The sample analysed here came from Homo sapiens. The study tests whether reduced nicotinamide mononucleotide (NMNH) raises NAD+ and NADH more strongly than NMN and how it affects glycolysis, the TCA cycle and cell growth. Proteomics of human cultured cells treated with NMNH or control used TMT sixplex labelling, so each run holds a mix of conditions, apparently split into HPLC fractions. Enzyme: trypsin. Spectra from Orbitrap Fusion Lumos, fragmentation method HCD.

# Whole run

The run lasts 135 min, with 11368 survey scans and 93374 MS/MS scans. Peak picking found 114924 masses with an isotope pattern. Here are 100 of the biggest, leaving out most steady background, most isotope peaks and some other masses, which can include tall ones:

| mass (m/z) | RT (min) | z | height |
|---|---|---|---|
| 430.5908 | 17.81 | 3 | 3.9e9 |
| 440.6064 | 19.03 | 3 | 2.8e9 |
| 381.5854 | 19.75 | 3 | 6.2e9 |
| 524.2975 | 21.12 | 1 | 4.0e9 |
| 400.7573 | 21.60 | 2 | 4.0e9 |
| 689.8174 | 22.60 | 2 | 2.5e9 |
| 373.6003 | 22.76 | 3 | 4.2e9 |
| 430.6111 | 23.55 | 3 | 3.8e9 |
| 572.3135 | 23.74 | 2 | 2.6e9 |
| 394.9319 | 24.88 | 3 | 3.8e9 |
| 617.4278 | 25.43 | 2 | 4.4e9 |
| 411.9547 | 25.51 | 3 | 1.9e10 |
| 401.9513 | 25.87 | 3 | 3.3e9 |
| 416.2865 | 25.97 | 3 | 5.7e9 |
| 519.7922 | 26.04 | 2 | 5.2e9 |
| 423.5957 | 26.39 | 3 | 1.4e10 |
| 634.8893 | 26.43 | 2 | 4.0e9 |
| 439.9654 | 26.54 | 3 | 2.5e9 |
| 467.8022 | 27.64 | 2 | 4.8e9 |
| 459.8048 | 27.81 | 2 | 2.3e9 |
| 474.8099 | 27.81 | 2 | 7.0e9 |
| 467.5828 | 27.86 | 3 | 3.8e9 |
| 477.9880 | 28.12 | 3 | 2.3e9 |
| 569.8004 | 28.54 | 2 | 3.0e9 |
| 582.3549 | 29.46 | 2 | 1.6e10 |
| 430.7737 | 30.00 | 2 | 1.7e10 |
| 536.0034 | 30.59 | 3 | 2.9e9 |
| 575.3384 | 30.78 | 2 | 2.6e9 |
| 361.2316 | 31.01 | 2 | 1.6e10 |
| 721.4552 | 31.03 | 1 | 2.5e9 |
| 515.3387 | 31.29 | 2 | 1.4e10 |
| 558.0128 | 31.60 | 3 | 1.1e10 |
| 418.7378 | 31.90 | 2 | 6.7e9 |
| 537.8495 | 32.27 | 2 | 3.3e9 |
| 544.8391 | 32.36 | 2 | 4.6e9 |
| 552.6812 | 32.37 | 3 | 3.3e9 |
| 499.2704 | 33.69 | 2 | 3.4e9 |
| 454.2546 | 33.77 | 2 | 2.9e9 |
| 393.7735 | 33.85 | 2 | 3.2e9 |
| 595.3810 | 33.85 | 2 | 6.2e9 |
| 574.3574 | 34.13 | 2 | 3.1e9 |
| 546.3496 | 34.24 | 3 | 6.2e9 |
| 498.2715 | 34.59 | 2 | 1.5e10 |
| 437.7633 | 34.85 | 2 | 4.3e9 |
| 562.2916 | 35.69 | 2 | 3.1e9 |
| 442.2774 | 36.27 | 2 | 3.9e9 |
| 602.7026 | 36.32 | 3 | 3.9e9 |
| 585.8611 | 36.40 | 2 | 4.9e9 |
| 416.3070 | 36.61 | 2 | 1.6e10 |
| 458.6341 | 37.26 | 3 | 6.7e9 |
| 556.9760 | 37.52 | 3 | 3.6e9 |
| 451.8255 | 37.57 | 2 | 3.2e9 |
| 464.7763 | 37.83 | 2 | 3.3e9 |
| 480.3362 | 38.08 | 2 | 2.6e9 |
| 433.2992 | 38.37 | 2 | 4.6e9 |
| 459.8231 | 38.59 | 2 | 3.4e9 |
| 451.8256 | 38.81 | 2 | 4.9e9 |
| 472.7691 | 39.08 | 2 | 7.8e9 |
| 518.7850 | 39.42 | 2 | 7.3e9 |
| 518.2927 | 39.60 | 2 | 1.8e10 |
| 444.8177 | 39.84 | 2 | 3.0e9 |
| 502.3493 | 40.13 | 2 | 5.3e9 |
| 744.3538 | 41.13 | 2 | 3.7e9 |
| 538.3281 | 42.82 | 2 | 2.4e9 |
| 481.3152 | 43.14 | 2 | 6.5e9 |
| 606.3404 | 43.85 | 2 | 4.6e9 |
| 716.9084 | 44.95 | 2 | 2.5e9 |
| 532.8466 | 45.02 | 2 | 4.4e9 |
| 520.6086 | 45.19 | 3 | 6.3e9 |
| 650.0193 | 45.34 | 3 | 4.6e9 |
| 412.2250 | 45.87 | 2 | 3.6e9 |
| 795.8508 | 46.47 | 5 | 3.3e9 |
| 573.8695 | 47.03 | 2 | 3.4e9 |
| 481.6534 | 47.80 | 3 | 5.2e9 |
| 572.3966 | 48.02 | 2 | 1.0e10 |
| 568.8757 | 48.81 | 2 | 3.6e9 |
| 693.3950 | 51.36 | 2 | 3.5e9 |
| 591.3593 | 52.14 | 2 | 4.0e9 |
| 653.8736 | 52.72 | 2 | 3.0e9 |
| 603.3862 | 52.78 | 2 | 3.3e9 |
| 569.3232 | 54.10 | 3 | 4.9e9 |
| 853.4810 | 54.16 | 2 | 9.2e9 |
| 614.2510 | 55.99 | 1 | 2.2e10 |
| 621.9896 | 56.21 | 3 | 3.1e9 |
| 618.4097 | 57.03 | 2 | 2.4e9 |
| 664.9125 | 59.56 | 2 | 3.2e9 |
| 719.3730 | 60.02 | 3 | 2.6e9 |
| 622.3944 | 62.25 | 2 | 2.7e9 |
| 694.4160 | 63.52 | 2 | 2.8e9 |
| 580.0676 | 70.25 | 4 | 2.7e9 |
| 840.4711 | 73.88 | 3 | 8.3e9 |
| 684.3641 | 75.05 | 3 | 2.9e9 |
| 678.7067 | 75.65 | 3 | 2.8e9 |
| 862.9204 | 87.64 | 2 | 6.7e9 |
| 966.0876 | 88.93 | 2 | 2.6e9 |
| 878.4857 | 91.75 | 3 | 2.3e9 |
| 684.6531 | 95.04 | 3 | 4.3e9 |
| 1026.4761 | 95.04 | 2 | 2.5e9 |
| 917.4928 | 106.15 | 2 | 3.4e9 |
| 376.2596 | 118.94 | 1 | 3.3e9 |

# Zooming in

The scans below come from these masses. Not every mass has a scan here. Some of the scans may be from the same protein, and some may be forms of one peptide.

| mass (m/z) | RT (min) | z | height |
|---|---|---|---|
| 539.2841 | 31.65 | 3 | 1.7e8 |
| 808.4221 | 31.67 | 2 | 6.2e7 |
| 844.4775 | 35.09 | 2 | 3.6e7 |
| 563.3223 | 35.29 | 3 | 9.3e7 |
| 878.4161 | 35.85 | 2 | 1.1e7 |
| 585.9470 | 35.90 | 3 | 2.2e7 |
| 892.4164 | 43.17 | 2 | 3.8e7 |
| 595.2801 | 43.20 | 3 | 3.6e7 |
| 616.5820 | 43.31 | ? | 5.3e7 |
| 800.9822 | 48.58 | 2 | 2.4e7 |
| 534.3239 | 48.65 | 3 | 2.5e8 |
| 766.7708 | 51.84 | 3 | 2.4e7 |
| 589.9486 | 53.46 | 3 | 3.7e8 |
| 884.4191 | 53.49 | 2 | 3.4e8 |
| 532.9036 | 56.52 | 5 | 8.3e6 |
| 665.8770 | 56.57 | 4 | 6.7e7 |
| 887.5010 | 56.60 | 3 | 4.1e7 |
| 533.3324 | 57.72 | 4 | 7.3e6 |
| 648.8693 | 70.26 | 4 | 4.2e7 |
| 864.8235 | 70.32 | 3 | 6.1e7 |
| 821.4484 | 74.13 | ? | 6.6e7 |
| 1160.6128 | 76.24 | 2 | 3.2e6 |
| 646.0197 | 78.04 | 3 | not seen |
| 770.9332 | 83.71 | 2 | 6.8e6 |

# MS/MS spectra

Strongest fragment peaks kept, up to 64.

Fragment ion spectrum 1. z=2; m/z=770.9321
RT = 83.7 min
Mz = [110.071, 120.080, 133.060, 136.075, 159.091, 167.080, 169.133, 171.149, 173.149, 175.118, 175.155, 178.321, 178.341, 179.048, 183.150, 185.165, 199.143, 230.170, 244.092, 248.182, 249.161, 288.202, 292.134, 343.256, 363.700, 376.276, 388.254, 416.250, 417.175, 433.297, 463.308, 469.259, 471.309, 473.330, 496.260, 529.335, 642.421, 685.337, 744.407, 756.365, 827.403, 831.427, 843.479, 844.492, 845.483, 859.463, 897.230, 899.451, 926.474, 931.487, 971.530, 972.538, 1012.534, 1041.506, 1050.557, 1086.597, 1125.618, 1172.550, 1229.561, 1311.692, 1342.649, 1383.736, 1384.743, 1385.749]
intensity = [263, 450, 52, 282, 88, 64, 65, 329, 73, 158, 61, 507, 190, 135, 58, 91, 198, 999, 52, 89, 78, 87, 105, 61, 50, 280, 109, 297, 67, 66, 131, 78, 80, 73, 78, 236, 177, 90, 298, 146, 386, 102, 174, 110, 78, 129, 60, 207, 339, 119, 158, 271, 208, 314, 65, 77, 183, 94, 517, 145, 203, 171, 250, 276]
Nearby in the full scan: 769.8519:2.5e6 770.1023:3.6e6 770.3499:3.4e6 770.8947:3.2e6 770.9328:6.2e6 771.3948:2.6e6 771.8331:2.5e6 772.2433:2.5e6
Proposed peptides:
  [TMT6plex]-WLLEC[Carbamidomethyl]FSK[TMT6plex] [near certain]
Source protein: DNA topoisomerase 2-binding protein 1 (TOPBP1, Q92547)
Marked peaks: 230.17 = cleaved tag | 120.08 = immonium F | 416.25 = b1 | 376.28 = y1 | 529.34 = b2 | 1012.53 = y6 | 899.45 = y5 | 1125.62 = y7 | 642.42 = b3 | 463.31 = y2 | 931.49 = b5 | 388.25 = a1 | 159.09 = immonium W

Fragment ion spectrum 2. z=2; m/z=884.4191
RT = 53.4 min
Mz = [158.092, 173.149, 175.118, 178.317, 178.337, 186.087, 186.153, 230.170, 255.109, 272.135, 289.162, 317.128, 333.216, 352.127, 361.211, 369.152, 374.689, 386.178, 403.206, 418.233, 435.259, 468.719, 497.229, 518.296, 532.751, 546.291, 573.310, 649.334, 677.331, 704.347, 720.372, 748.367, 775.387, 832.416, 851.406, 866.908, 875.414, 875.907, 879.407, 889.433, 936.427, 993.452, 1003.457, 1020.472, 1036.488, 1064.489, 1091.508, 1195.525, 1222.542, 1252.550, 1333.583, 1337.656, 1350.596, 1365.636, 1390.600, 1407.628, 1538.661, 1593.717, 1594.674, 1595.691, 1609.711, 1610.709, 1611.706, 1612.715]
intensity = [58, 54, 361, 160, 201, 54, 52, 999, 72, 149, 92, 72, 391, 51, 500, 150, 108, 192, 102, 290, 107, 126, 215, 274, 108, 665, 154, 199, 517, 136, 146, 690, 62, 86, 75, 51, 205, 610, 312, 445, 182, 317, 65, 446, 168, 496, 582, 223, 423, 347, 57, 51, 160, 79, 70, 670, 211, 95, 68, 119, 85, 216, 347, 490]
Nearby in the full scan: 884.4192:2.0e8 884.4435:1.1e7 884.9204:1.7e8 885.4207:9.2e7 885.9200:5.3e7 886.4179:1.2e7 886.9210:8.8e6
Proposed peptides:
  [TMT6plex]-MGQMAMGGAMGINNR [near certain]
Source protein: Non-POU domain-containing octamer-binding protein (NONO, Q15233)
Marked peaks: 230.17 = cleaved tag | 748.37 = b5 | 1407.63 = y14 | 546.29 = b3 | 875.91 = parent-NH3(2+) | 1091.51 = y11 | 677.33 = b4 | 361.21 = b1 | 1064.49 = b9 | 1020.47 = y10 | 889.43 = y9 | 1222.54 = y12 | 333.22 = a1 | 175.12 = y1 | 1252.55 = b11 | 993.45 = b8 | 879.41 = b6 | 418.23 = b2 | 518.30 = a3 | 1195.53 = b10 | 875.41 = parent-H2O(2+) | 649.33 = a4 | 386.18 = y3-NH3 | 936.43 = b7 | 1036.49 = a9 | 1350.60 = y13 | 573.31 = y5 | 272.14 = y2-NH3 | 720.37 = a5 | 704.35 = y6 | 403.21 = y3 | 1593.72 = b14 | 289.16 = y2 | 832.42 = y8 | 1365.64 = b12 | 317.13 = internal GQM | 1390.60 = y14-NH3 | 775.39 = y7 | 158.09 = y1-NH3 | 1333.58 = y13-NH3 | 186.09 = internal GQ

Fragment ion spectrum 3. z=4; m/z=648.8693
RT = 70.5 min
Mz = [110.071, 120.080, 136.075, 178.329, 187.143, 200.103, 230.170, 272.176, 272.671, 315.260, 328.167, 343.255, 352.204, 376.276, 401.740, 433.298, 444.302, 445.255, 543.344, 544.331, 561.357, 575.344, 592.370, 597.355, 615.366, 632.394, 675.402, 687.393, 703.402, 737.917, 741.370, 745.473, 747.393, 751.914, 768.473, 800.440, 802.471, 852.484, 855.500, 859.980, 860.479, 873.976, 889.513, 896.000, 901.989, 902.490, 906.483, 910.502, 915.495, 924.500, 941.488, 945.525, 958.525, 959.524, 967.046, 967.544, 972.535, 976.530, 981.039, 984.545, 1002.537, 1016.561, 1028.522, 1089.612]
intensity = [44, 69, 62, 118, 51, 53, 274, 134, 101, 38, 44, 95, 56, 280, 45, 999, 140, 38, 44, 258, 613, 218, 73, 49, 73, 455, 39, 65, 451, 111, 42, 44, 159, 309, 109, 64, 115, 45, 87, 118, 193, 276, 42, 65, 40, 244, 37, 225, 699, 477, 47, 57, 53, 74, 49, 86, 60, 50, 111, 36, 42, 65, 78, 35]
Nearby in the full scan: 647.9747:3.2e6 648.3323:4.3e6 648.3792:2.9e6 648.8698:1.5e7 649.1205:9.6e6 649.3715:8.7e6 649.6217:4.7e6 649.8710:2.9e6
Proposed peptides:
  [TMT6plex]-LTMQVSSLQREPFTIAQGK[TMT6plex] [near certain]
Source protein: Protein DEK (DEK, P35659)
Marked peaks: 433.30 = y2 | 915.50 = b14-H2O(2+) | 561.36 = y3 | 924.50 = b14(2+) | 632.39 = y4 | 703.40 = b4 | 751.91 = b11(2+) | 376.28 = y1 | 873.98 = b13(2+) | 230.17 = cleaved tag | 544.33 = y3-NH3 | 575.34 = b3 | 444.30 = b2 | 802.47 = b5 | 981.04 = b15(2+) | 272.67 = y3-NH3(2+) | 343.26 = b1 | 615.37 = y4-NH3 | 120.08 = immonium F | 687.39 = b10(2+) | 896.00 = y14(2+) | 1016.56 = b16(2+) | 800.44 = b12(2+) | 972.54 = b15-NH3(2+) | 958.53 = b7-H2O | 200.10 = internal AQ | 976.53 = b7 | 852.48 = y13(2+) | 543.34 = y3-H2O | 745.47 = y5 | 315.26 = a1 | 1089.61 = b8
Looks chimeric with: [TMT6plex]-EASMVITESPAALQLR, charge 3, m/z 649.03; its peaks: 747.39 = b5 | 768.47 = y7 | 855.50 = y8 | 860.48 = b6 | 984.55 = y9

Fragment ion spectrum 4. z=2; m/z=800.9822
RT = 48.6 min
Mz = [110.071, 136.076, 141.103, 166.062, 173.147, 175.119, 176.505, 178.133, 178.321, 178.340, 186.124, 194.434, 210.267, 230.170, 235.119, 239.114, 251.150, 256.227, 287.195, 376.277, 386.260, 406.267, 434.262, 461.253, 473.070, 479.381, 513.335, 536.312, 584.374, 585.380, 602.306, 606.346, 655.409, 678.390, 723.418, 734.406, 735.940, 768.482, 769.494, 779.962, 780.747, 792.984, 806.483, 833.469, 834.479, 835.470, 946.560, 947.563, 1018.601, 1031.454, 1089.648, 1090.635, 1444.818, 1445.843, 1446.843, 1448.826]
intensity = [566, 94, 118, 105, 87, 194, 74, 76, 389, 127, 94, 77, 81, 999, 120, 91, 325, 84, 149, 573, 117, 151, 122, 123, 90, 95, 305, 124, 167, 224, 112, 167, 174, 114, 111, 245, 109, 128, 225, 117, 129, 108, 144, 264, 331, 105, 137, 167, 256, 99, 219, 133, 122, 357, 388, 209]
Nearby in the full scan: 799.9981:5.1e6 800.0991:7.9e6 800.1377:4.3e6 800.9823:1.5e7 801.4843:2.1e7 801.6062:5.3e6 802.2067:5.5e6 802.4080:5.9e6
Proposed peptides:
  [TMT6plex]-GFTAAGVLAAHK[TMT6plex] [near certain]
Source protein: Pyrroline-5-carboxylate reductase 1, mitochondrial (PYCR1, P32322)
Marked peaks: 230.17 = cleaved tag | 376.28 = y1 | 110.07 = immonium H | 513.34 = y2 | 833.47 = b7 | 734.41 = b6 | 655.41 = y4 | 584.37 = y3 | 606.35 = b4 | 406.27 = a2 | 287.20 = b1 | 946.56 = b8 | 434.26 = b2

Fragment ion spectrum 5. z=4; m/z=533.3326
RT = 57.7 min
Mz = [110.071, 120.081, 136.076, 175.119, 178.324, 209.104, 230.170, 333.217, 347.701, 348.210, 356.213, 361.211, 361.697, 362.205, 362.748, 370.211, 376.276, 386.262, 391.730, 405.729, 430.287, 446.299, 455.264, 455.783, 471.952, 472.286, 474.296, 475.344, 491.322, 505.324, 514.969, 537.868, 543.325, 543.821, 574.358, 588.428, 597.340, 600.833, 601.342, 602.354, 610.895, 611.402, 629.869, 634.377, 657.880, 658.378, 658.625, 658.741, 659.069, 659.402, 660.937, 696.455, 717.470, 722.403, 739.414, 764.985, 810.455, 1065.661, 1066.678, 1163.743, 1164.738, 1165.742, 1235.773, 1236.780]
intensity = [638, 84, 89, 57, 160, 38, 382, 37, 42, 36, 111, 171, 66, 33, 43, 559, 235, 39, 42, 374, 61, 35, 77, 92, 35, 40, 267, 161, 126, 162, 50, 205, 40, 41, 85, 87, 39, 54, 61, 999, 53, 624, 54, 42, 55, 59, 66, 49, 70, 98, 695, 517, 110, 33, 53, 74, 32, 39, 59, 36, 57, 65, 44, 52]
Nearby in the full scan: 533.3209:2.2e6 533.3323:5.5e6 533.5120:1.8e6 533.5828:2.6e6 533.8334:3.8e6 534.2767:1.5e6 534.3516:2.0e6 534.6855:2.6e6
Proposed peptides:
  [TMT6plex]-MIQHAVFK[TMT6plex]ELVK[TMT6plex] [near certain]
Source protein: Signal recognition particle subunit SRP54 (SRP54, P61011)
Marked peaks: 602.35 = b3 | 660.94 = y7(2+) | 110.07 = immonium H | 611.40 = y6(2+) | 370.21 = b4(2+) | 696.46 = y8(2+) | 230.17 = cleaved tag | 405.73 = b5(2+) | 474.30 = b2 | 376.28 = y1 | 537.87 = y5(2+) | 361.21 = b1 | 475.34 = y2 | 717.47 = y4 | 588.43 = y3 | 574.36 = a3 | 120.08 = immonium F | 455.26 = b6(2+) | 764.99 = y9(2+) | 361.70 = b4-NH3(2+) | 739.41 = b4 | 514.97 = b9(3+) | 634.38 = internal FK[TMT6plex]E | 472.29 = b8(3+) isotope | 1065.66 = parent(2+) | 209.10 = internal HA | 333.22 = a1 | 471.95 = b8(3+) | 446.30 = a2 | 810.46 = b5

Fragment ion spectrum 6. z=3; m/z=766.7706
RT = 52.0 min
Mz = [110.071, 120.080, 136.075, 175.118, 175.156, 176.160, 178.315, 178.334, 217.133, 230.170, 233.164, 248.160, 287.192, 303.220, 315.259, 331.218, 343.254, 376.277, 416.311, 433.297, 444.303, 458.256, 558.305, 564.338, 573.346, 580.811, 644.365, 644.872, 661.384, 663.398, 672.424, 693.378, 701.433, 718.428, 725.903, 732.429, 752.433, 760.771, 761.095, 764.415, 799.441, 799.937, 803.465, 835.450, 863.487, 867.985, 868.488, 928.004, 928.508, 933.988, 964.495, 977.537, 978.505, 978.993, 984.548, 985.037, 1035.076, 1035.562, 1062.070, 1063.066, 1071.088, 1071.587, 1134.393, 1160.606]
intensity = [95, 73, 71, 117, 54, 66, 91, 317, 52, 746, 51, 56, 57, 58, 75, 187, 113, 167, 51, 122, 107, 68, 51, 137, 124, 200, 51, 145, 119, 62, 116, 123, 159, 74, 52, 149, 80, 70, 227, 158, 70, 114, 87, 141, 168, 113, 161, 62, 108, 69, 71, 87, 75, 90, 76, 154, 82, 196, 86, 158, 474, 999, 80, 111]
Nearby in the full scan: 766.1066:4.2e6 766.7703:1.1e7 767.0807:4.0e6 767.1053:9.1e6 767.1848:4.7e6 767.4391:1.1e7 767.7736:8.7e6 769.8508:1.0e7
Proposed peptides: unidentified

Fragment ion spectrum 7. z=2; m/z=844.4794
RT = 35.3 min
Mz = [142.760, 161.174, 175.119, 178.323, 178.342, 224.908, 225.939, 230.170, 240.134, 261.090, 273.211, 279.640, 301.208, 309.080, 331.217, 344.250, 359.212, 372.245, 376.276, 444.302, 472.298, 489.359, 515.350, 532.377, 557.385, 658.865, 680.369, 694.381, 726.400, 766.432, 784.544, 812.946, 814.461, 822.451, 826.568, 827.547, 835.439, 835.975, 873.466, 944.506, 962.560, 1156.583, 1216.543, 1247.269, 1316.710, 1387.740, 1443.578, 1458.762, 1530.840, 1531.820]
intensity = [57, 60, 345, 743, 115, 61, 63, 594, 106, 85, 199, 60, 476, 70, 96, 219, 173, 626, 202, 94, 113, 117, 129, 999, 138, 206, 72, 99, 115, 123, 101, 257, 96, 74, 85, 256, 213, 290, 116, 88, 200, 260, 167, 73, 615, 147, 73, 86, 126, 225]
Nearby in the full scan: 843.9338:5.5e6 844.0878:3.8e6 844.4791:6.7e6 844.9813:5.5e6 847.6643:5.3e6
Proposed peptides:
  [TMT6plex]-AAPGAEFAPN[Deamidated]K[TMT6plex]R [near certain]
Source protein: Non-POU domain-containing octamer-binding protein (NONO, Q15233)
Marked peaks: 532.38 = y2 | 372.25 = b2 | 1316.71 = y10 | 230.17 = cleaved tag | 301.21 = b1 | 175.12 = y1 | 835.98 = parent-NH3(2+) | 1156.58 = b10 | 344.25 = a2 | 658.87 = y10(2+) | 962.56 = y6 | 273.21 = a1 | 1387.74 = y11 | 515.35 = y2-NH3 | 873.47 = b7 | 726.40 = b6 | 694.38 = y11(2+) | 944.51 = b8

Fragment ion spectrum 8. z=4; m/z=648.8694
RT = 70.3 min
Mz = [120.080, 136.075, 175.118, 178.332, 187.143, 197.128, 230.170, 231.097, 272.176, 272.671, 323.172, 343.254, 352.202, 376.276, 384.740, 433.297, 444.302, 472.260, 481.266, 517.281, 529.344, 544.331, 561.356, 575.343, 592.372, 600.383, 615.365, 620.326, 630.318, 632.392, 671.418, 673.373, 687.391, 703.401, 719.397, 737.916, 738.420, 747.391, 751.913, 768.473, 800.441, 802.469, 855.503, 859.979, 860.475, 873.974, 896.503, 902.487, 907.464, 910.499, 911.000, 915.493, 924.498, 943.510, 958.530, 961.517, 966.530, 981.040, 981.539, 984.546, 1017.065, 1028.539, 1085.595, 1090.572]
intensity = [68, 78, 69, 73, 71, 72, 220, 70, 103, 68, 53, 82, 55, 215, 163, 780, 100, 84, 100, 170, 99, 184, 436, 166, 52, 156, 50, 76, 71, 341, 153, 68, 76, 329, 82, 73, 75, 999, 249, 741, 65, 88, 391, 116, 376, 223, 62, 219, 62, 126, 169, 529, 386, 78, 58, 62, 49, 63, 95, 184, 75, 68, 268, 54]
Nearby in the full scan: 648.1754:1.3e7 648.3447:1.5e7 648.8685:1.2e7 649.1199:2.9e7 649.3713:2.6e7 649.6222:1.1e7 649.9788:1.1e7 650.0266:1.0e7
The same precursor as scan 3 and at about the same time. The peaks in common include scan 3's b12(2+), b13(2+), b14(2+), b15(2+), y1, y2, y3 and y4.
Proposed peptides:
  [TMT6plex]-LTMQVSSLQREPFTIAQGK[TMT6plex] [near certain]
Source protein: Protein DEK (DEK, P35659)
Marked peaks: 433.30 = y2 | 915.49 = b14-H2O(2+) | 561.36 = y3 | 924.50 = b14(2+) | 632.39 = y4 | 703.40 = b4 | 751.91 = b11(2+) | 873.97 = b13(2+) | 230.17 = cleaved tag | 376.28 = y1 | 544.33 = y3-NH3 | 575.34 = b3 | 444.30 = b2 | 981.54 = b15(2+) isotope | 802.47 = b5 | 343.25 = b1 | 687.39 = b10(2+) | 272.67 = y3-NH3(2+) | 120.08 = immonium F | 673.37 = y16(3+) | 800.44 = b12(2+) | 981.04 = b15(2+) | 958.53 = b7-H2O | 615.37 = y4-NH3
Looks chimeric with: [TMT6plex]-EASMVITESPAALQLR, charge 3, m/z 649.03; its peaks: 175.12 = y1 | 517.28 = b3 | 529.34 = y4 | 600.38 = y5 | 671.42 = y6 | 747.39 = b5 | 768.47 = y7 | 855.50 = y8 | 860.48 = b6 | 961.52 = b7 | 984.55 = y9 | 1085.60 = y10 | 1090.57 = b8

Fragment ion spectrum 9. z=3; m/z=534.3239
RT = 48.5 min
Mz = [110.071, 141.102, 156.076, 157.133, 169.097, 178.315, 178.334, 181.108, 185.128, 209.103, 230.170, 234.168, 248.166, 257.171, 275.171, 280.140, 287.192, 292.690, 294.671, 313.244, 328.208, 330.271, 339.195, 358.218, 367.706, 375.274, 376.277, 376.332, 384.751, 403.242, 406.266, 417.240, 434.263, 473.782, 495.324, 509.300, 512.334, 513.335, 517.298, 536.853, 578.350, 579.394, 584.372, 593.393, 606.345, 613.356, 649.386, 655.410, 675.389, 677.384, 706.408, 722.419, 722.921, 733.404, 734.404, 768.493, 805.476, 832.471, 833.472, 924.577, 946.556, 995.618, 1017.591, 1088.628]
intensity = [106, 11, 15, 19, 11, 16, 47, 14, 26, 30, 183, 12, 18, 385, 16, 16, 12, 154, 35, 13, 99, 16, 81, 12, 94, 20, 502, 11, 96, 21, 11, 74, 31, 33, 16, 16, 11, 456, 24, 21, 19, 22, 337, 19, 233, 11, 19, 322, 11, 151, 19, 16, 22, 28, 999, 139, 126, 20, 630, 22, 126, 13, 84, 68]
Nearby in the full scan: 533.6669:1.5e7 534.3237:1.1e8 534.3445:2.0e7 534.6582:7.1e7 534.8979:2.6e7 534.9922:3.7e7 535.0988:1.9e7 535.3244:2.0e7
Same neutral mass as scan 4, in a different charge state and at about the same time. The peaks in common include that scan's b4, b6, b7, b8, y1, y2, y3 and y4.
Proposed peptides:
  [TMT6plex]-GFTAAGVLAAHK[TMT6plex] [near certain]
Source protein: Pyrroline-5-carboxylate reductase 1, mitochondrial (PYCR1, P32322)
Marked peaks: 734.40 = b6 | 833.47 = b7 | 376.28 = y1 | 513.34 = y2 | 257.17 = y2(2+) | 584.37 = y3 | 655.41 = y4 | 606.35 = b4 | 230.17 = cleaved tag | 292.69 = y3(2+) | 677.38 = b5 | 768.49 = y5 | 946.56 = b8 | 805.48 = a7 | 110.07 = immonium H | 328.21 = y4(2+) | 384.75 = y5(2+) | 1017.59 = b9 | 1088.63 = b10 | 434.26 = b2 | 209.10 = internal AH | 185.13 = internal LA | 517.30 = b3-H2O | 924.58 = y7 | 706.41 = a6 | 578.35 = a4 | 649.39 = a5 | 157.13 = internal LA-CO | 280.14 = internal AAH | 495.32 = y2-H2O | 181.11 = internal AH-CO | 995.62 = y8 | 287.19 = b1 | 406.27 = a2

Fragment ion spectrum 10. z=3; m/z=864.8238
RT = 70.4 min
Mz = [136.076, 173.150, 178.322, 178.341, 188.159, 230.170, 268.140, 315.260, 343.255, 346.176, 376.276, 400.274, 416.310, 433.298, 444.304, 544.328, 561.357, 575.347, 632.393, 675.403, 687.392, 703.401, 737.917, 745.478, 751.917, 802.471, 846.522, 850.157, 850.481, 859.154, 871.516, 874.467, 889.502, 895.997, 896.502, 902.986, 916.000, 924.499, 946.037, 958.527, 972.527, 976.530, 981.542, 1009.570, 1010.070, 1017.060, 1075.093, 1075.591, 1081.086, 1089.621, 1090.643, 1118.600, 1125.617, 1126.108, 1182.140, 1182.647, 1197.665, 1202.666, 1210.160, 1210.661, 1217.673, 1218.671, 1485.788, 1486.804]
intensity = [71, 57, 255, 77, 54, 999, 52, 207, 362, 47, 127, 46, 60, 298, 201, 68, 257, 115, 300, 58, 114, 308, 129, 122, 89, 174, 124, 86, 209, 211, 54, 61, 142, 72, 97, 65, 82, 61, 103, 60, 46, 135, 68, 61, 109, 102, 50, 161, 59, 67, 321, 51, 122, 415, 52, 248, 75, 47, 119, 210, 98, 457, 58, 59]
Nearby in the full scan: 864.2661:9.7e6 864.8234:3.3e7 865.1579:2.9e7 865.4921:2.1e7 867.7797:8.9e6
Same neutral mass as scan 8, in a different charge state and at about the same time. Recurring here: that scan's b5, b10(2+), b11(2+), b14(2+), y1, y2, y3 and y4.
Proposed peptides:
  [TMT6plex]-LTMQVSSLQREPFTIAQGK[TMT6plex] [near certain]
Source protein: Protein DEK (DEK, P35659)
Marked peaks: 230.17 = cleaved tag | 343.26 = b1 | 1090.64 = y8 | 703.40 = b4 | 632.39 = y4 | 433.30 = y2 | 561.36 = y3 | 859.15 = parent-NH3(3+) | 315.26 = a1 | 444.30 = b2 | 802.47 = b5 | 889.50 = b6 | 976.53 = b7 | 376.28 = y1 | 846.52 = y6 | 1125.62 = y18(2+) | 745.48 = y5 | 575.35 = b3 | 687.39 = b10(2+) | 1010.07 = y16(2+) isotope | 1217.67 = b9 | 896.50 = y14(2+) isotope | 751.92 = b11(2+) | 896.00 = y14(2+) | 544.33 = y3-NH3 | 1089.62 = b8 | 924.50 = b14(2+) | 1009.57 = y16(2+) | 416.31 = a2 | 958.53 = b7-H2O | 1486.80 = y11-NH3 | 675.40 = a4 | 1485.79 = b11-NH3 | 1075.09 = y17(2+) | 346.18 = internal PFT | 1202.67 = y9-NH3 | 972.53 = b15-NH3(2+)

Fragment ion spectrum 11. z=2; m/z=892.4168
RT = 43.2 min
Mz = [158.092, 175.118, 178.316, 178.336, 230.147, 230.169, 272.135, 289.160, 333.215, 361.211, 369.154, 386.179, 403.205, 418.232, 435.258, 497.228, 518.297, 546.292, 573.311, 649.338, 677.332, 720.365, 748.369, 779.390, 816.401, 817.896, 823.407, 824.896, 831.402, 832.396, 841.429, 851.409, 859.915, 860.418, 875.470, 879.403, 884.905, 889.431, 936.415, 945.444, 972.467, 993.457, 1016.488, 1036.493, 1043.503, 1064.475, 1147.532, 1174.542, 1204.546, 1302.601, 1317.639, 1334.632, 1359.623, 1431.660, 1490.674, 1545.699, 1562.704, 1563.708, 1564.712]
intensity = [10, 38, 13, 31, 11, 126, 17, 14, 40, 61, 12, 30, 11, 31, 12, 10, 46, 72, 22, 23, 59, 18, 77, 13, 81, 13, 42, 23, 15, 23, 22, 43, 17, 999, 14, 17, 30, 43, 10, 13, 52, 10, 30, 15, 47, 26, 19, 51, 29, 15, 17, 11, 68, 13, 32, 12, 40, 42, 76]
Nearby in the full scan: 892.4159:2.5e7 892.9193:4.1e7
Against scan 2, the neutral mass is about 16.00 Da heavier. The peaks in common include that scan's b4, b5, b6, b8, y1, y2, y3 and y5.
Proposed peptides:
  [TMT6plex]-MGQMAMGGAM[Oxidation]GINNR [very likely]
Source protein: Non-POU domain-containing octamer-binding protein (NONO, Q15233)
Marked peaks: 860.42 = parent-CH4SO(2+) | 230.17 = cleaved tag | 748.37 = b5 | 546.29 = b3 | 1359.62 = y14-CH4SO | 361.21 = b1 | 677.33 = b4 | 972.47 = y10-CH4SO | 1174.54 = y12-CH4SO | 1043.50 = y11-CH4SO | 518.30 = a3 | 851.41 = a6 | 333.22 = a1 | 175.12 = y1 | 418.23 = b2 | 386.18 = y3-NH3 | 1204.55 = b11-CH4SO | 649.34 = a4 | 841.43 = y9-CH4SO | 573.31 = y5 | 1147.53 = b10-CH4SO | 272.14 = y2-NH3 | 879.40 = b6 | 1317.64 = b12-CH4SO | 1302.60 = y13-CH4SO | 289.16 = y2 | 403.21 = y3 | 158.09 = y1-NH3 | 993.46 = b8

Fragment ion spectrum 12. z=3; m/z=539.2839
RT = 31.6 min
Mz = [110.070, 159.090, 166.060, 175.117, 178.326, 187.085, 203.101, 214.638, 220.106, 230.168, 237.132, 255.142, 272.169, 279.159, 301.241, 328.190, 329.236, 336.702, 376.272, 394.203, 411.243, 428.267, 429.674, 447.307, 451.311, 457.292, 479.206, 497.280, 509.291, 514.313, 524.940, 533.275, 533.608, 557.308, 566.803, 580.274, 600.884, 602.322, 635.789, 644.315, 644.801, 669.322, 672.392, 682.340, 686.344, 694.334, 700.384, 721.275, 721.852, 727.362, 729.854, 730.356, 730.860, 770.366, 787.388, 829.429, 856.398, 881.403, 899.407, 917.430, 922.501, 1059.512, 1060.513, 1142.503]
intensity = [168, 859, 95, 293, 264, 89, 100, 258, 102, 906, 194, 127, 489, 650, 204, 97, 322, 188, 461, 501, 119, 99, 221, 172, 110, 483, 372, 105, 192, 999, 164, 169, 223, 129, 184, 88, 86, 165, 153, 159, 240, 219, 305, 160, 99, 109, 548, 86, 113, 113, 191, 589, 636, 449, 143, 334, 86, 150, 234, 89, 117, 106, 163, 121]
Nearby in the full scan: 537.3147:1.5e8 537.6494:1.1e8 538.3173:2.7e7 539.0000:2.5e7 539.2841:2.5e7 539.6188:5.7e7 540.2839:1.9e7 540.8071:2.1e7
Proposed peptides:
  [TMT6plex]-VQGWETEERPR [near certain]
Source protein: Peroxiredoxin-4 (PRDX4, Q13162)
Marked peaks: 514.31 = b3 | 230.17 = cleaved tag | 159.09 = immonium W | 279.16 = y4(2+) | 700.38 = b4 | 394.20 = y6(2+) | 272.17 = y2 | 457.29 = b2 | 770.37 = y6-NH3 | 829.43 = b5 | 329.24 = b1 | 672.39 = a4 | 175.12 = y1 | 214.64 = y3(2+) | 899.41 = y7-NH3 | 533.61 = parent-NH3(3+) | 669.32 = y5-NH3 | 301.24 = a1 | 533.28 = parent-H2O(3+) | 635.79 = y10-NH3(2+) | 557.31 = y4 | 255.14 = y2-NH3 | 1142.50 = y9-NH3 | 411.24 = y3-NH3 | 1059.51 = b7 | 686.34 = y5 | 428.27 = y3 | 580.27 = y9(2+)

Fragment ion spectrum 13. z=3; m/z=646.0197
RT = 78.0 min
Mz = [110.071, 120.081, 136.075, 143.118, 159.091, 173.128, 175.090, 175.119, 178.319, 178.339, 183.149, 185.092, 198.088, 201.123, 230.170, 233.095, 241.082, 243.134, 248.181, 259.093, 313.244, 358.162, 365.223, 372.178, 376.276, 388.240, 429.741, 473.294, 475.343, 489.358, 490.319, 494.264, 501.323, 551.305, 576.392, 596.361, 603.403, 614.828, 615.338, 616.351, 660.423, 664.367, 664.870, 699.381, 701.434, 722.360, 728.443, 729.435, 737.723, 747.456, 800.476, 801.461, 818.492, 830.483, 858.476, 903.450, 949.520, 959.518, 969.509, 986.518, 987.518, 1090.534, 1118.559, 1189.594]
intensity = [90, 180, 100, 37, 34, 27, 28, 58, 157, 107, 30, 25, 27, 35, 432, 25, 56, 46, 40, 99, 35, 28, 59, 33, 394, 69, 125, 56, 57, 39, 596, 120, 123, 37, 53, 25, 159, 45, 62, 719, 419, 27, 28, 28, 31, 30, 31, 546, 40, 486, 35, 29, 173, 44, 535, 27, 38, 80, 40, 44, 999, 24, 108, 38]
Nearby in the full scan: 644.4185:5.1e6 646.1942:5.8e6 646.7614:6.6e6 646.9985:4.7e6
Proposed peptides:
  [TMT6plex]-SAIDLEEMASGLNK[TMT6plex] [near certain]
Source protein: Signal recognition particle subunit SRP54 (SRP54, P61011)
Marked peaks: 987.52 = b7 | 616.35 = b4 | 490.32 = y2 | 729.44 = b5 | 858.48 = b6 | 747.46 = y5 | 230.17 = cleaved tag | 660.42 = y4 | 376.28 = y1 | 818.49 = y6 | 603.40 = y3 | 501.32 = b3 | 1118.56 = b8 | 259.09 = internal EE | 959.52 = a7 | 388.24 = b2 | 365.22 = y5-H2O(2+) | 241.08 = internal EE-H2O | 473.29 = y2-NH3 | 243.13 = internal LE | 830.48 = a6 | 969.51 = b7-H2O | 1189.59 = b9 | 800.48 = y6-H2O | 372.18 = internal LEE | 801.46 = y6-NH3 | 358.16 = internal DLE

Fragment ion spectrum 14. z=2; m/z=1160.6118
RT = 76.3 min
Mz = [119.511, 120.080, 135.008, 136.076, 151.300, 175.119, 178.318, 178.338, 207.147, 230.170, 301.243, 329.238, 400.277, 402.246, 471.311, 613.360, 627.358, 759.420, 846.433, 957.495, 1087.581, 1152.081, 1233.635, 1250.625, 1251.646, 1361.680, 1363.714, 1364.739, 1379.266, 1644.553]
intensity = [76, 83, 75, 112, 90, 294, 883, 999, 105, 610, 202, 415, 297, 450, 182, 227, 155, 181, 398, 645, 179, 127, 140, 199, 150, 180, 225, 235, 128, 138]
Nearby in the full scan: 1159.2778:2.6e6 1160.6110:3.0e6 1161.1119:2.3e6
Proposed peptides:
  [TMT6plex]-VAASC[Carbamidomethyl]GAIQYIPTELDQVR [near certain]
Source protein: Eukaryotic translation initiation factor 3 subunit M (EIF3M, Q7L2H7)
Marked peaks: 957.50 = y8 | 230.17 = cleaved tag | 402.25 = y3 | 329.24 = b1 | 846.43 = b7 | 400.28 = b2 | 175.12 = y1 | 1363.71 = b11 | 301.24 = a1 | 1250.63 = b10 | 471.31 = b3 | 1361.68 = y11 | 1087.58 = b9 | 1233.64 = y10 | 1152.08 = parent-NH3(2+) | 136.08 = immonium Y

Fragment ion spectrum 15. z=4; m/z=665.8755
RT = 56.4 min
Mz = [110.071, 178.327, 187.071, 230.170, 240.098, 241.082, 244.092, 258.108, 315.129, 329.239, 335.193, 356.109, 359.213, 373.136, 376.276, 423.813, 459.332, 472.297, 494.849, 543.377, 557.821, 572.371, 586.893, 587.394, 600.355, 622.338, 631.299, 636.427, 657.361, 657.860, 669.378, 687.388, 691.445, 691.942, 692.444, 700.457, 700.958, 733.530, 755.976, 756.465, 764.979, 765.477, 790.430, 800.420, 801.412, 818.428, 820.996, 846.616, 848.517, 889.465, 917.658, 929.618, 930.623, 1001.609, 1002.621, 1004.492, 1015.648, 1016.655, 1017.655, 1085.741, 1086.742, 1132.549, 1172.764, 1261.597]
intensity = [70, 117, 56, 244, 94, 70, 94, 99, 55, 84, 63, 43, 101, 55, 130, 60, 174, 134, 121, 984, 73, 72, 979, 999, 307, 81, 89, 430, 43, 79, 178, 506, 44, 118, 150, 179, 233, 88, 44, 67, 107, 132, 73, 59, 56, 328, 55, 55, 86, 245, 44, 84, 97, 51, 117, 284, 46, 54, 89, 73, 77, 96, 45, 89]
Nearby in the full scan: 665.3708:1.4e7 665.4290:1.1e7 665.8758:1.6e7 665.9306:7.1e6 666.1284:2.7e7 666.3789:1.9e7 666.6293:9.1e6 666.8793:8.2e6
Proposed peptides:
  [TMT6plex]-ELQSMADQEQVSPAAIK[TMT6plex]K[TMT6plex] [near certain]
Source protein: Pyrroline-5-carboxylate reductase 1, mitochondrial (PYCR1, P32322)
Marked peaks: 587.39 = y7(2+) isotope | 543.38 = y6(2+) | 586.89 = y7(2+) | 687.39 = b4 | 636.43 = y8(2+) | 818.43 = b5 | 600.36 = b3 | 1004.49 = b7 | 889.47 = b6 | 230.17 = cleaved tag | 700.96 = y9(2+) isotope | 700.46 = y9(2+) | 669.38 = b4-H2O | 459.33 = y4(2+) | 692.44 = y9-NH3(2+) isotope | 472.30 = b2 | 765.48 = y10(2+) isotope | 376.28 = y1 | 494.85 = y5(2+) | 691.94 = y9-NH3(2+) | 764.98 = y10(2+) | 359.21 = b1 | 258.11 = internal QE | 1132.55 = b8 | 244.09 = internal DQ | 240.10 = internal QE-H2O | 1261.60 = b9 | 733.53 = y2 | 1086.74 = y6 isotope | 1085.74 = y6 | 790.43 = a5 | 756.47 = y10-NH3(2+) | 423.81 = y3(2+) | 800.42 = b5-H2O | 187.07 = internal AD | 373.14 = internal DQE | 846.62 = y3 | 315.13 = internal ADQ | 691.45 = y9-H2O(2+) | 917.66 = y4 | 755.98 = y10-H2O(2+)

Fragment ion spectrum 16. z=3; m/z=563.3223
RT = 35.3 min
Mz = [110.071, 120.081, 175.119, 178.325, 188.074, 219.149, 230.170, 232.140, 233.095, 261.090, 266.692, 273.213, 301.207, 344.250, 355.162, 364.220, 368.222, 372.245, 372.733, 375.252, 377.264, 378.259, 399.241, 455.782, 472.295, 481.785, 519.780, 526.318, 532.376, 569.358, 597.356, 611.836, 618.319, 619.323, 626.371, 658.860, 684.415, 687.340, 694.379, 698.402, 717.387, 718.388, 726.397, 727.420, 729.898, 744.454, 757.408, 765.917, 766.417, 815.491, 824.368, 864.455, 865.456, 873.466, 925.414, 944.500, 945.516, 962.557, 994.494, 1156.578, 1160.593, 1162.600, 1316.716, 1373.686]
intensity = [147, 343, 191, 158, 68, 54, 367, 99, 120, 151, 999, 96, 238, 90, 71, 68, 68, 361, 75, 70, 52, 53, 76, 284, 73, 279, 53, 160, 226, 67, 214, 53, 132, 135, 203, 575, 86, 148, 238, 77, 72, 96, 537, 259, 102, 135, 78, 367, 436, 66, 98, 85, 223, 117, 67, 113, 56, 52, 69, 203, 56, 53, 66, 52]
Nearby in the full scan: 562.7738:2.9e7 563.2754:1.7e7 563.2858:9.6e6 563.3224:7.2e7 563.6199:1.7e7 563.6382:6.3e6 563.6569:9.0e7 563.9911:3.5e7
Same neutral mass as scan 7, at another charge and at about the same time. Shared peaks include scan 7's b8, b10, y1, y2, y6, y10, y10(2+) and y11(2+).
Proposed peptides:
  [TMT6plex]-AAPGAEFAPN[Deamidated]K[TMT6plex]R [near certain]
Source protein: Non-POU domain-containing octamer-binding protein (NONO, Q15233)
Marked peaks: 266.69 = y2(2+) | 658.86 = y10(2+) | 726.40 = b6 | 230.17 = cleaved tag | 372.25 = b2 | 120.08 = immonium F | 481.79 = y6(2+) | 694.38 = y11(2+) | 301.21 = b1 | 532.38 = y2 | 597.36 = b5 | 1156.58 = b10 | 175.12 = y1 | 526.32 = b4 | 744.45 = y4 | 873.47 = b7 | 944.50 = b8 | 273.21 = a1 | 344.25 = a2 | 698.40 = a6 | 372.73 = y4(2+) | 355.16 = internal PGAE | 364.22 = y4-NH3(2+) | 569.36 = a5 | 1316.72 = y10 | 815.49 = y5 | 962.56 = y6

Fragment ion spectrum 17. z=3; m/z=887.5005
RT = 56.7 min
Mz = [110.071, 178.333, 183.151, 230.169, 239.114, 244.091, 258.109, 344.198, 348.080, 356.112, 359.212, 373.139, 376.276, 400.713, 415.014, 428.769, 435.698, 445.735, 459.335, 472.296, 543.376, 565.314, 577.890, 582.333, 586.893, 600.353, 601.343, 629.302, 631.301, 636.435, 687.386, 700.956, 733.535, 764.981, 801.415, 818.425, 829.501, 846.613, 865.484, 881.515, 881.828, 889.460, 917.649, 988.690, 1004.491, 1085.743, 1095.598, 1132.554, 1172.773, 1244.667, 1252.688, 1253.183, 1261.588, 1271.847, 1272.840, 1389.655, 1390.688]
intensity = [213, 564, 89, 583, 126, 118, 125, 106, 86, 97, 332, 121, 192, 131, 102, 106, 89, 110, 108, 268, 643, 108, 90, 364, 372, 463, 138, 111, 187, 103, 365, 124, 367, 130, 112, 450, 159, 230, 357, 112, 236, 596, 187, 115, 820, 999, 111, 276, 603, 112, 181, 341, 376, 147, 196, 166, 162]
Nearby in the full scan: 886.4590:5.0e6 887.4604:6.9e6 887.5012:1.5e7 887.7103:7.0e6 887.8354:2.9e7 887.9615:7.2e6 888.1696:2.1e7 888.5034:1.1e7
Same neutral mass as scan 15, at another charge and at about the same time. Shared peaks include that scan's y3, y4, y4(2+), y6, y6(2+), y7(2+), y8(2+) and y10(2+).
Proposed peptides:
  [TMT6plex]-ELQSMADQEQVSPAAIK[TMT6plex]K[TMT6plex] [near certain]
Source protein: Pyrroline-5-carboxylate reductase 1, mitochondrial (PYCR1, P32322)
Marked peaks: 1085.74 = y6 | 1004.49 = b7 | 543.38 = y6(2+) | 1172.77 = y7 | 889.46 = b6 | 230.17 = cleaved tag | 600.35 = b3 | 818.43 = b5 | 1261.59 = b9 | 586.89 = y7(2+) | 733.54 = y2 | 687.39 = b4 | 359.21 = b1 | 1132.55 = b8 | 472.30 = b2 | 881.83 = parent-NH3(3+) | 846.61 = y3 | 1272.84 = y8 isotope | 376.28 = y1 | 917.65 = y4 | 1389.66 = b10 | 1271.85 = y8 | 764.98 = y10(2+) | 258.11 = internal QE | 244.09 = internal DQ | 988.69 = y5 | 801.42 = b5-NH3 | 459.34 = y4(2+) | 636.44 = y8(2+) | 577.89 = y7-H2O(2+)

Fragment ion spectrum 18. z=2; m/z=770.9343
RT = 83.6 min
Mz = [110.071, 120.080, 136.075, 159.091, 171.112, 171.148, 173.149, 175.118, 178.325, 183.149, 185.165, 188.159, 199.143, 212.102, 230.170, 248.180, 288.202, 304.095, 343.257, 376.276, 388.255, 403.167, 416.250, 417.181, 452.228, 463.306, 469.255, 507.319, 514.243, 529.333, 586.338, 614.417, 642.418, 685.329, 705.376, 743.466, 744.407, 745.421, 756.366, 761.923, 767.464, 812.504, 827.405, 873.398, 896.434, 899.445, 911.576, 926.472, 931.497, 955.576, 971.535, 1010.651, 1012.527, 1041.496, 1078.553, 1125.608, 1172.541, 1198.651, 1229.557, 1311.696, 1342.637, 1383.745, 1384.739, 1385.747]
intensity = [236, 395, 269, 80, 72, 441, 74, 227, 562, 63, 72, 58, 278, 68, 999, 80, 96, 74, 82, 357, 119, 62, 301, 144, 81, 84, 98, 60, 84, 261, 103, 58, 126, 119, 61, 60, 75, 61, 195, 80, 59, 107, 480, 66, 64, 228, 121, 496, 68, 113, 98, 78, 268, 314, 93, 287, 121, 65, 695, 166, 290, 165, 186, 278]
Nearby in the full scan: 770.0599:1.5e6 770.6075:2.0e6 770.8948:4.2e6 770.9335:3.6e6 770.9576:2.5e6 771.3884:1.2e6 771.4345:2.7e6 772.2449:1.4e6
The same precursor as scan 1 and at about the same time. The peaks in common include scan 1's b2, b3, b5, y1, y2, y5, y6 and y7.
Proposed peptides:
  [TMT6plex]-WLLEC[Carbamidomethyl]FSK[TMT6plex] [near certain]
Source protein: DNA topoisomerase 2-binding protein 1 (TOPBP1, Q92547)
Marked peaks: 230.17 = cleaved tag | 120.08 = immonium F | 376.28 = y1 | 416.25 = b1 | 1125.61 = y7 | 1012.53 = y6 | 529.33 = b2 | 899.45 = y5 | 642.42 = b3 | 388.26 = a1 | 1078.55 = b6 | 463.31 = y2 | 159.09 = immonium W | 761.92 = parent-H2O(2+) | 931.50 = b5 | 403.17 = internal LEC[Carbamidomethyl] | 614.42 = a3

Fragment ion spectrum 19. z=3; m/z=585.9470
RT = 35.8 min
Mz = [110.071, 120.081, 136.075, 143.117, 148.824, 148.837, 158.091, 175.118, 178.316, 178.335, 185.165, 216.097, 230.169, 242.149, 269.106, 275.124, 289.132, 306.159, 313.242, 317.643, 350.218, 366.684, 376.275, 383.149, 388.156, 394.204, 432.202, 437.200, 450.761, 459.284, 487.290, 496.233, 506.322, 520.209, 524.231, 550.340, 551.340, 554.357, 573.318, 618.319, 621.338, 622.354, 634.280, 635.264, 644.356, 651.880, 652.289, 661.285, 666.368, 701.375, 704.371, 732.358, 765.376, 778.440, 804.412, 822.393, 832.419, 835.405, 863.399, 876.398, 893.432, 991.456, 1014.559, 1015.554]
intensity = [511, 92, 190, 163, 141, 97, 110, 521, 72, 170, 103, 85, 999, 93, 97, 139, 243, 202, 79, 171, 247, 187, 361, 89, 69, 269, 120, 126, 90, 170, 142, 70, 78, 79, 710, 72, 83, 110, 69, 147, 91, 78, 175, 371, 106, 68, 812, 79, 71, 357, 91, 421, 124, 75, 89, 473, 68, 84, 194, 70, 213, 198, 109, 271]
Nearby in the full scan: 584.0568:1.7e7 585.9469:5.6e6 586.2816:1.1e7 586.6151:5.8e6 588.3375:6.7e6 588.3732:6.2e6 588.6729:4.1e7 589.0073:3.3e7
Proposed peptides:
  VLHHMGGMAGLQSMMR [near certain]
Source protein: Signal recognition particle subunit SRP54 (SRP54, P61011)
Marked peaks: 652.29 = y5 | 524.23 = y4 | 175.12 = y1 | 110.07 = immonium H | 822.39 = y7 | 732.36 = b7 | 635.26 = y5-NH3 | 350.22 = b3 | 289.13 = y2-NH3 | 893.43 = y8 | 306.16 = y2 | 991.46 = b10 | 863.40 = b8 | 366.68 = b7(2+) | 634.28 = y5-H2O | 317.64 = y5-H2O(2+) | 618.32 = b5 | 275.12 = internal HH | 437.20 = y3 | 765.38 = y6 | 432.20 = b8(2+) | 158.09 = y1-NH3 | 185.17 = a2 | 269.11 = internal HM | 242.15 = internal LQ | 383.15 = internal HMGG | 216.10 = internal QS | 835.41 = a8 | 876.40 = y8-NH3 | 496.23 = b10(2+)

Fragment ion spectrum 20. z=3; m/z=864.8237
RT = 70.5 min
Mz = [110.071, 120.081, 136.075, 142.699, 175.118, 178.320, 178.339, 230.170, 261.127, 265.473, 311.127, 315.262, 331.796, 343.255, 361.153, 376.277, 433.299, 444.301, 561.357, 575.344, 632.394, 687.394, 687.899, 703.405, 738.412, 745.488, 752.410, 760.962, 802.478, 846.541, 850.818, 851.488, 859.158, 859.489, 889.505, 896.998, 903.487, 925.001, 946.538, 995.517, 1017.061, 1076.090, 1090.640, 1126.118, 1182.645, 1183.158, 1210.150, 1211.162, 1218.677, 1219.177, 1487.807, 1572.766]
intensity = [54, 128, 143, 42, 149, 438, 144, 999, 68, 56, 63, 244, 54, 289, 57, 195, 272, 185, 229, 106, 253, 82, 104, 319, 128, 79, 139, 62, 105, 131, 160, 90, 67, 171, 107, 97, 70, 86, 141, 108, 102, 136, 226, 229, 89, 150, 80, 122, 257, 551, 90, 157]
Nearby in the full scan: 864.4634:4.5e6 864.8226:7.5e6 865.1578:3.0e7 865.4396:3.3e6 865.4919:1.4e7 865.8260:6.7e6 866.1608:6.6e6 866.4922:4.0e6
Same precursor as scan 10 and at about the same time. Shared peaks include that scan's b6, b10(2+), y1, y2, y3, y4, y5 and y8.
Proposed peptides:
  [TMT6plex]-LTMQVSSLQREPFTIAQGK[TMT6plex] [near certain]
Source protein: Protein DEK (DEK, P35659)
Marked peaks: 230.17 = cleaved tag | 703.41 = b4 | 343.26 = b1 | 433.30 = y2 | 632.39 = y4 | 315.26 = a1 | 561.36 = y3 | 1090.64 = y8 | 376.28 = y1 | 444.30 = b2 | 859.49 = parent-NH3(3+) isotope | 120.08 = immonium F | 889.51 = b6 | 575.34 = b3 | 802.48 = b5 | 687.90 = b10(2+) isotope | 687.39 = b10(2+) | 745.49 = y5 | 859.16 = parent-NH3(3+) | 361.15 = internal TMQ

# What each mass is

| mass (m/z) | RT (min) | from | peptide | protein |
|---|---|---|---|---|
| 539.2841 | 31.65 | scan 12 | [TMT6plex]-VQGWETEERPR | PRDX4 |
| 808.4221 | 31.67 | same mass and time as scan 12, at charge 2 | [TMT6plex]-VQGWETEERPR | PRDX4 |
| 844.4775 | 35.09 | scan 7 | [TMT6plex]-AAPGAEFAPN[Deamidated]K[TMT6plex]R | NONO |
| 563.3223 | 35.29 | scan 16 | [TMT6plex]-AAPGAEFAPN[Deamidated]K[TMT6plex]R | NONO |
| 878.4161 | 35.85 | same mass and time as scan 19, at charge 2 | VLHHMGGMAGLQSMMR | SRP54 |
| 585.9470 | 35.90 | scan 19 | VLHHMGGMAGLQSMMR | SRP54 |
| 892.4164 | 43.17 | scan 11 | [TMT6plex]-MGQMAMGGAM[Oxidation]GINNR | NONO |
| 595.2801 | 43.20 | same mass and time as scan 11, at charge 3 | [TMT6plex]-MGQMAMGGAM[Oxidation]GINNR | NONO |
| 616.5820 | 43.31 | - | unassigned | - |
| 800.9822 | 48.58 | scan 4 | [TMT6plex]-GFTAAGVLAAHK[TMT6plex] | PYCR1 |
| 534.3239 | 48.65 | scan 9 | [TMT6plex]-GFTAAGVLAAHK[TMT6plex] | PYCR1 |
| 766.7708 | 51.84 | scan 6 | unassigned | - |
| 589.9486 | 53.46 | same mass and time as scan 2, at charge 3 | [TMT6plex]-MGQMAMGGAMGINNR | NONO |
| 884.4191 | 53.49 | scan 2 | [TMT6plex]-MGQMAMGGAMGINNR | NONO |
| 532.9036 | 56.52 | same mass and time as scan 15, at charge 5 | [TMT6plex]-ELQSMADQEQVSPAAIK[TMT6plex]K[TMT6plex] | PYCR1 |
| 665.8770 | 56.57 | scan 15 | [TMT6plex]-ELQSMADQEQVSPAAIK[TMT6plex]K[TMT6plex] | PYCR1 |
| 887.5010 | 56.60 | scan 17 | [TMT6plex]-ELQSMADQEQVSPAAIK[TMT6plex]K[TMT6plex] | PYCR1 |
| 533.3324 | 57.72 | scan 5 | [TMT6plex]-MIQHAVFK[TMT6plex]ELVK[TMT6plex] | SRP54 |
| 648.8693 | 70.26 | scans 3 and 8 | [TMT6plex]-LTMQVSSLQREPFTIAQGK[TMT6plex] | DEK |
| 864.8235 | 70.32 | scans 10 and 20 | [TMT6plex]-LTMQVSSLQREPFTIAQGK[TMT6plex] | DEK |
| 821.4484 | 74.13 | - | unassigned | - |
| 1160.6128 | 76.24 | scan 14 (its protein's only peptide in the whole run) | [TMT6plex]-VAASC[Carbamidomethyl]GAIQYIPTELDQVR | EIF3M (rests on one peptide) |
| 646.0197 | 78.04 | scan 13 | [TMT6plex]-SAIDLEEMASGLNK[TMT6plex] | SRP54 |
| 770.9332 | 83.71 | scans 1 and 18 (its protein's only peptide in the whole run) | [TMT6plex]-WLLEC[Carbamidomethyl]FSK[TMT6plex] | TOPBP1 (rests on one peptide) |

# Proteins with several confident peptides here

- Scans 2, 7, 11 and 16: 2 peptides of Non-POU domain-containing octamer-binding protein (NONO, Q15233). These scans cover residues 384-398 and 457-468 of its 471 residues.
- Scans 4, 9, 15 and 17: 2 peptides of Pyrroline-5-carboxylate reductase 1, mitochondrial (PYCR1, P32322). These scans cover residues 18-29 and 267-284 of its 319 residues.
- Scans 5, 13 and 19: 3 peptides of Signal recognition particle subunit SRP54 (SRP54, P61011). These scans cover residues 58-71, 74-85 and 470-485 of its 504 residues.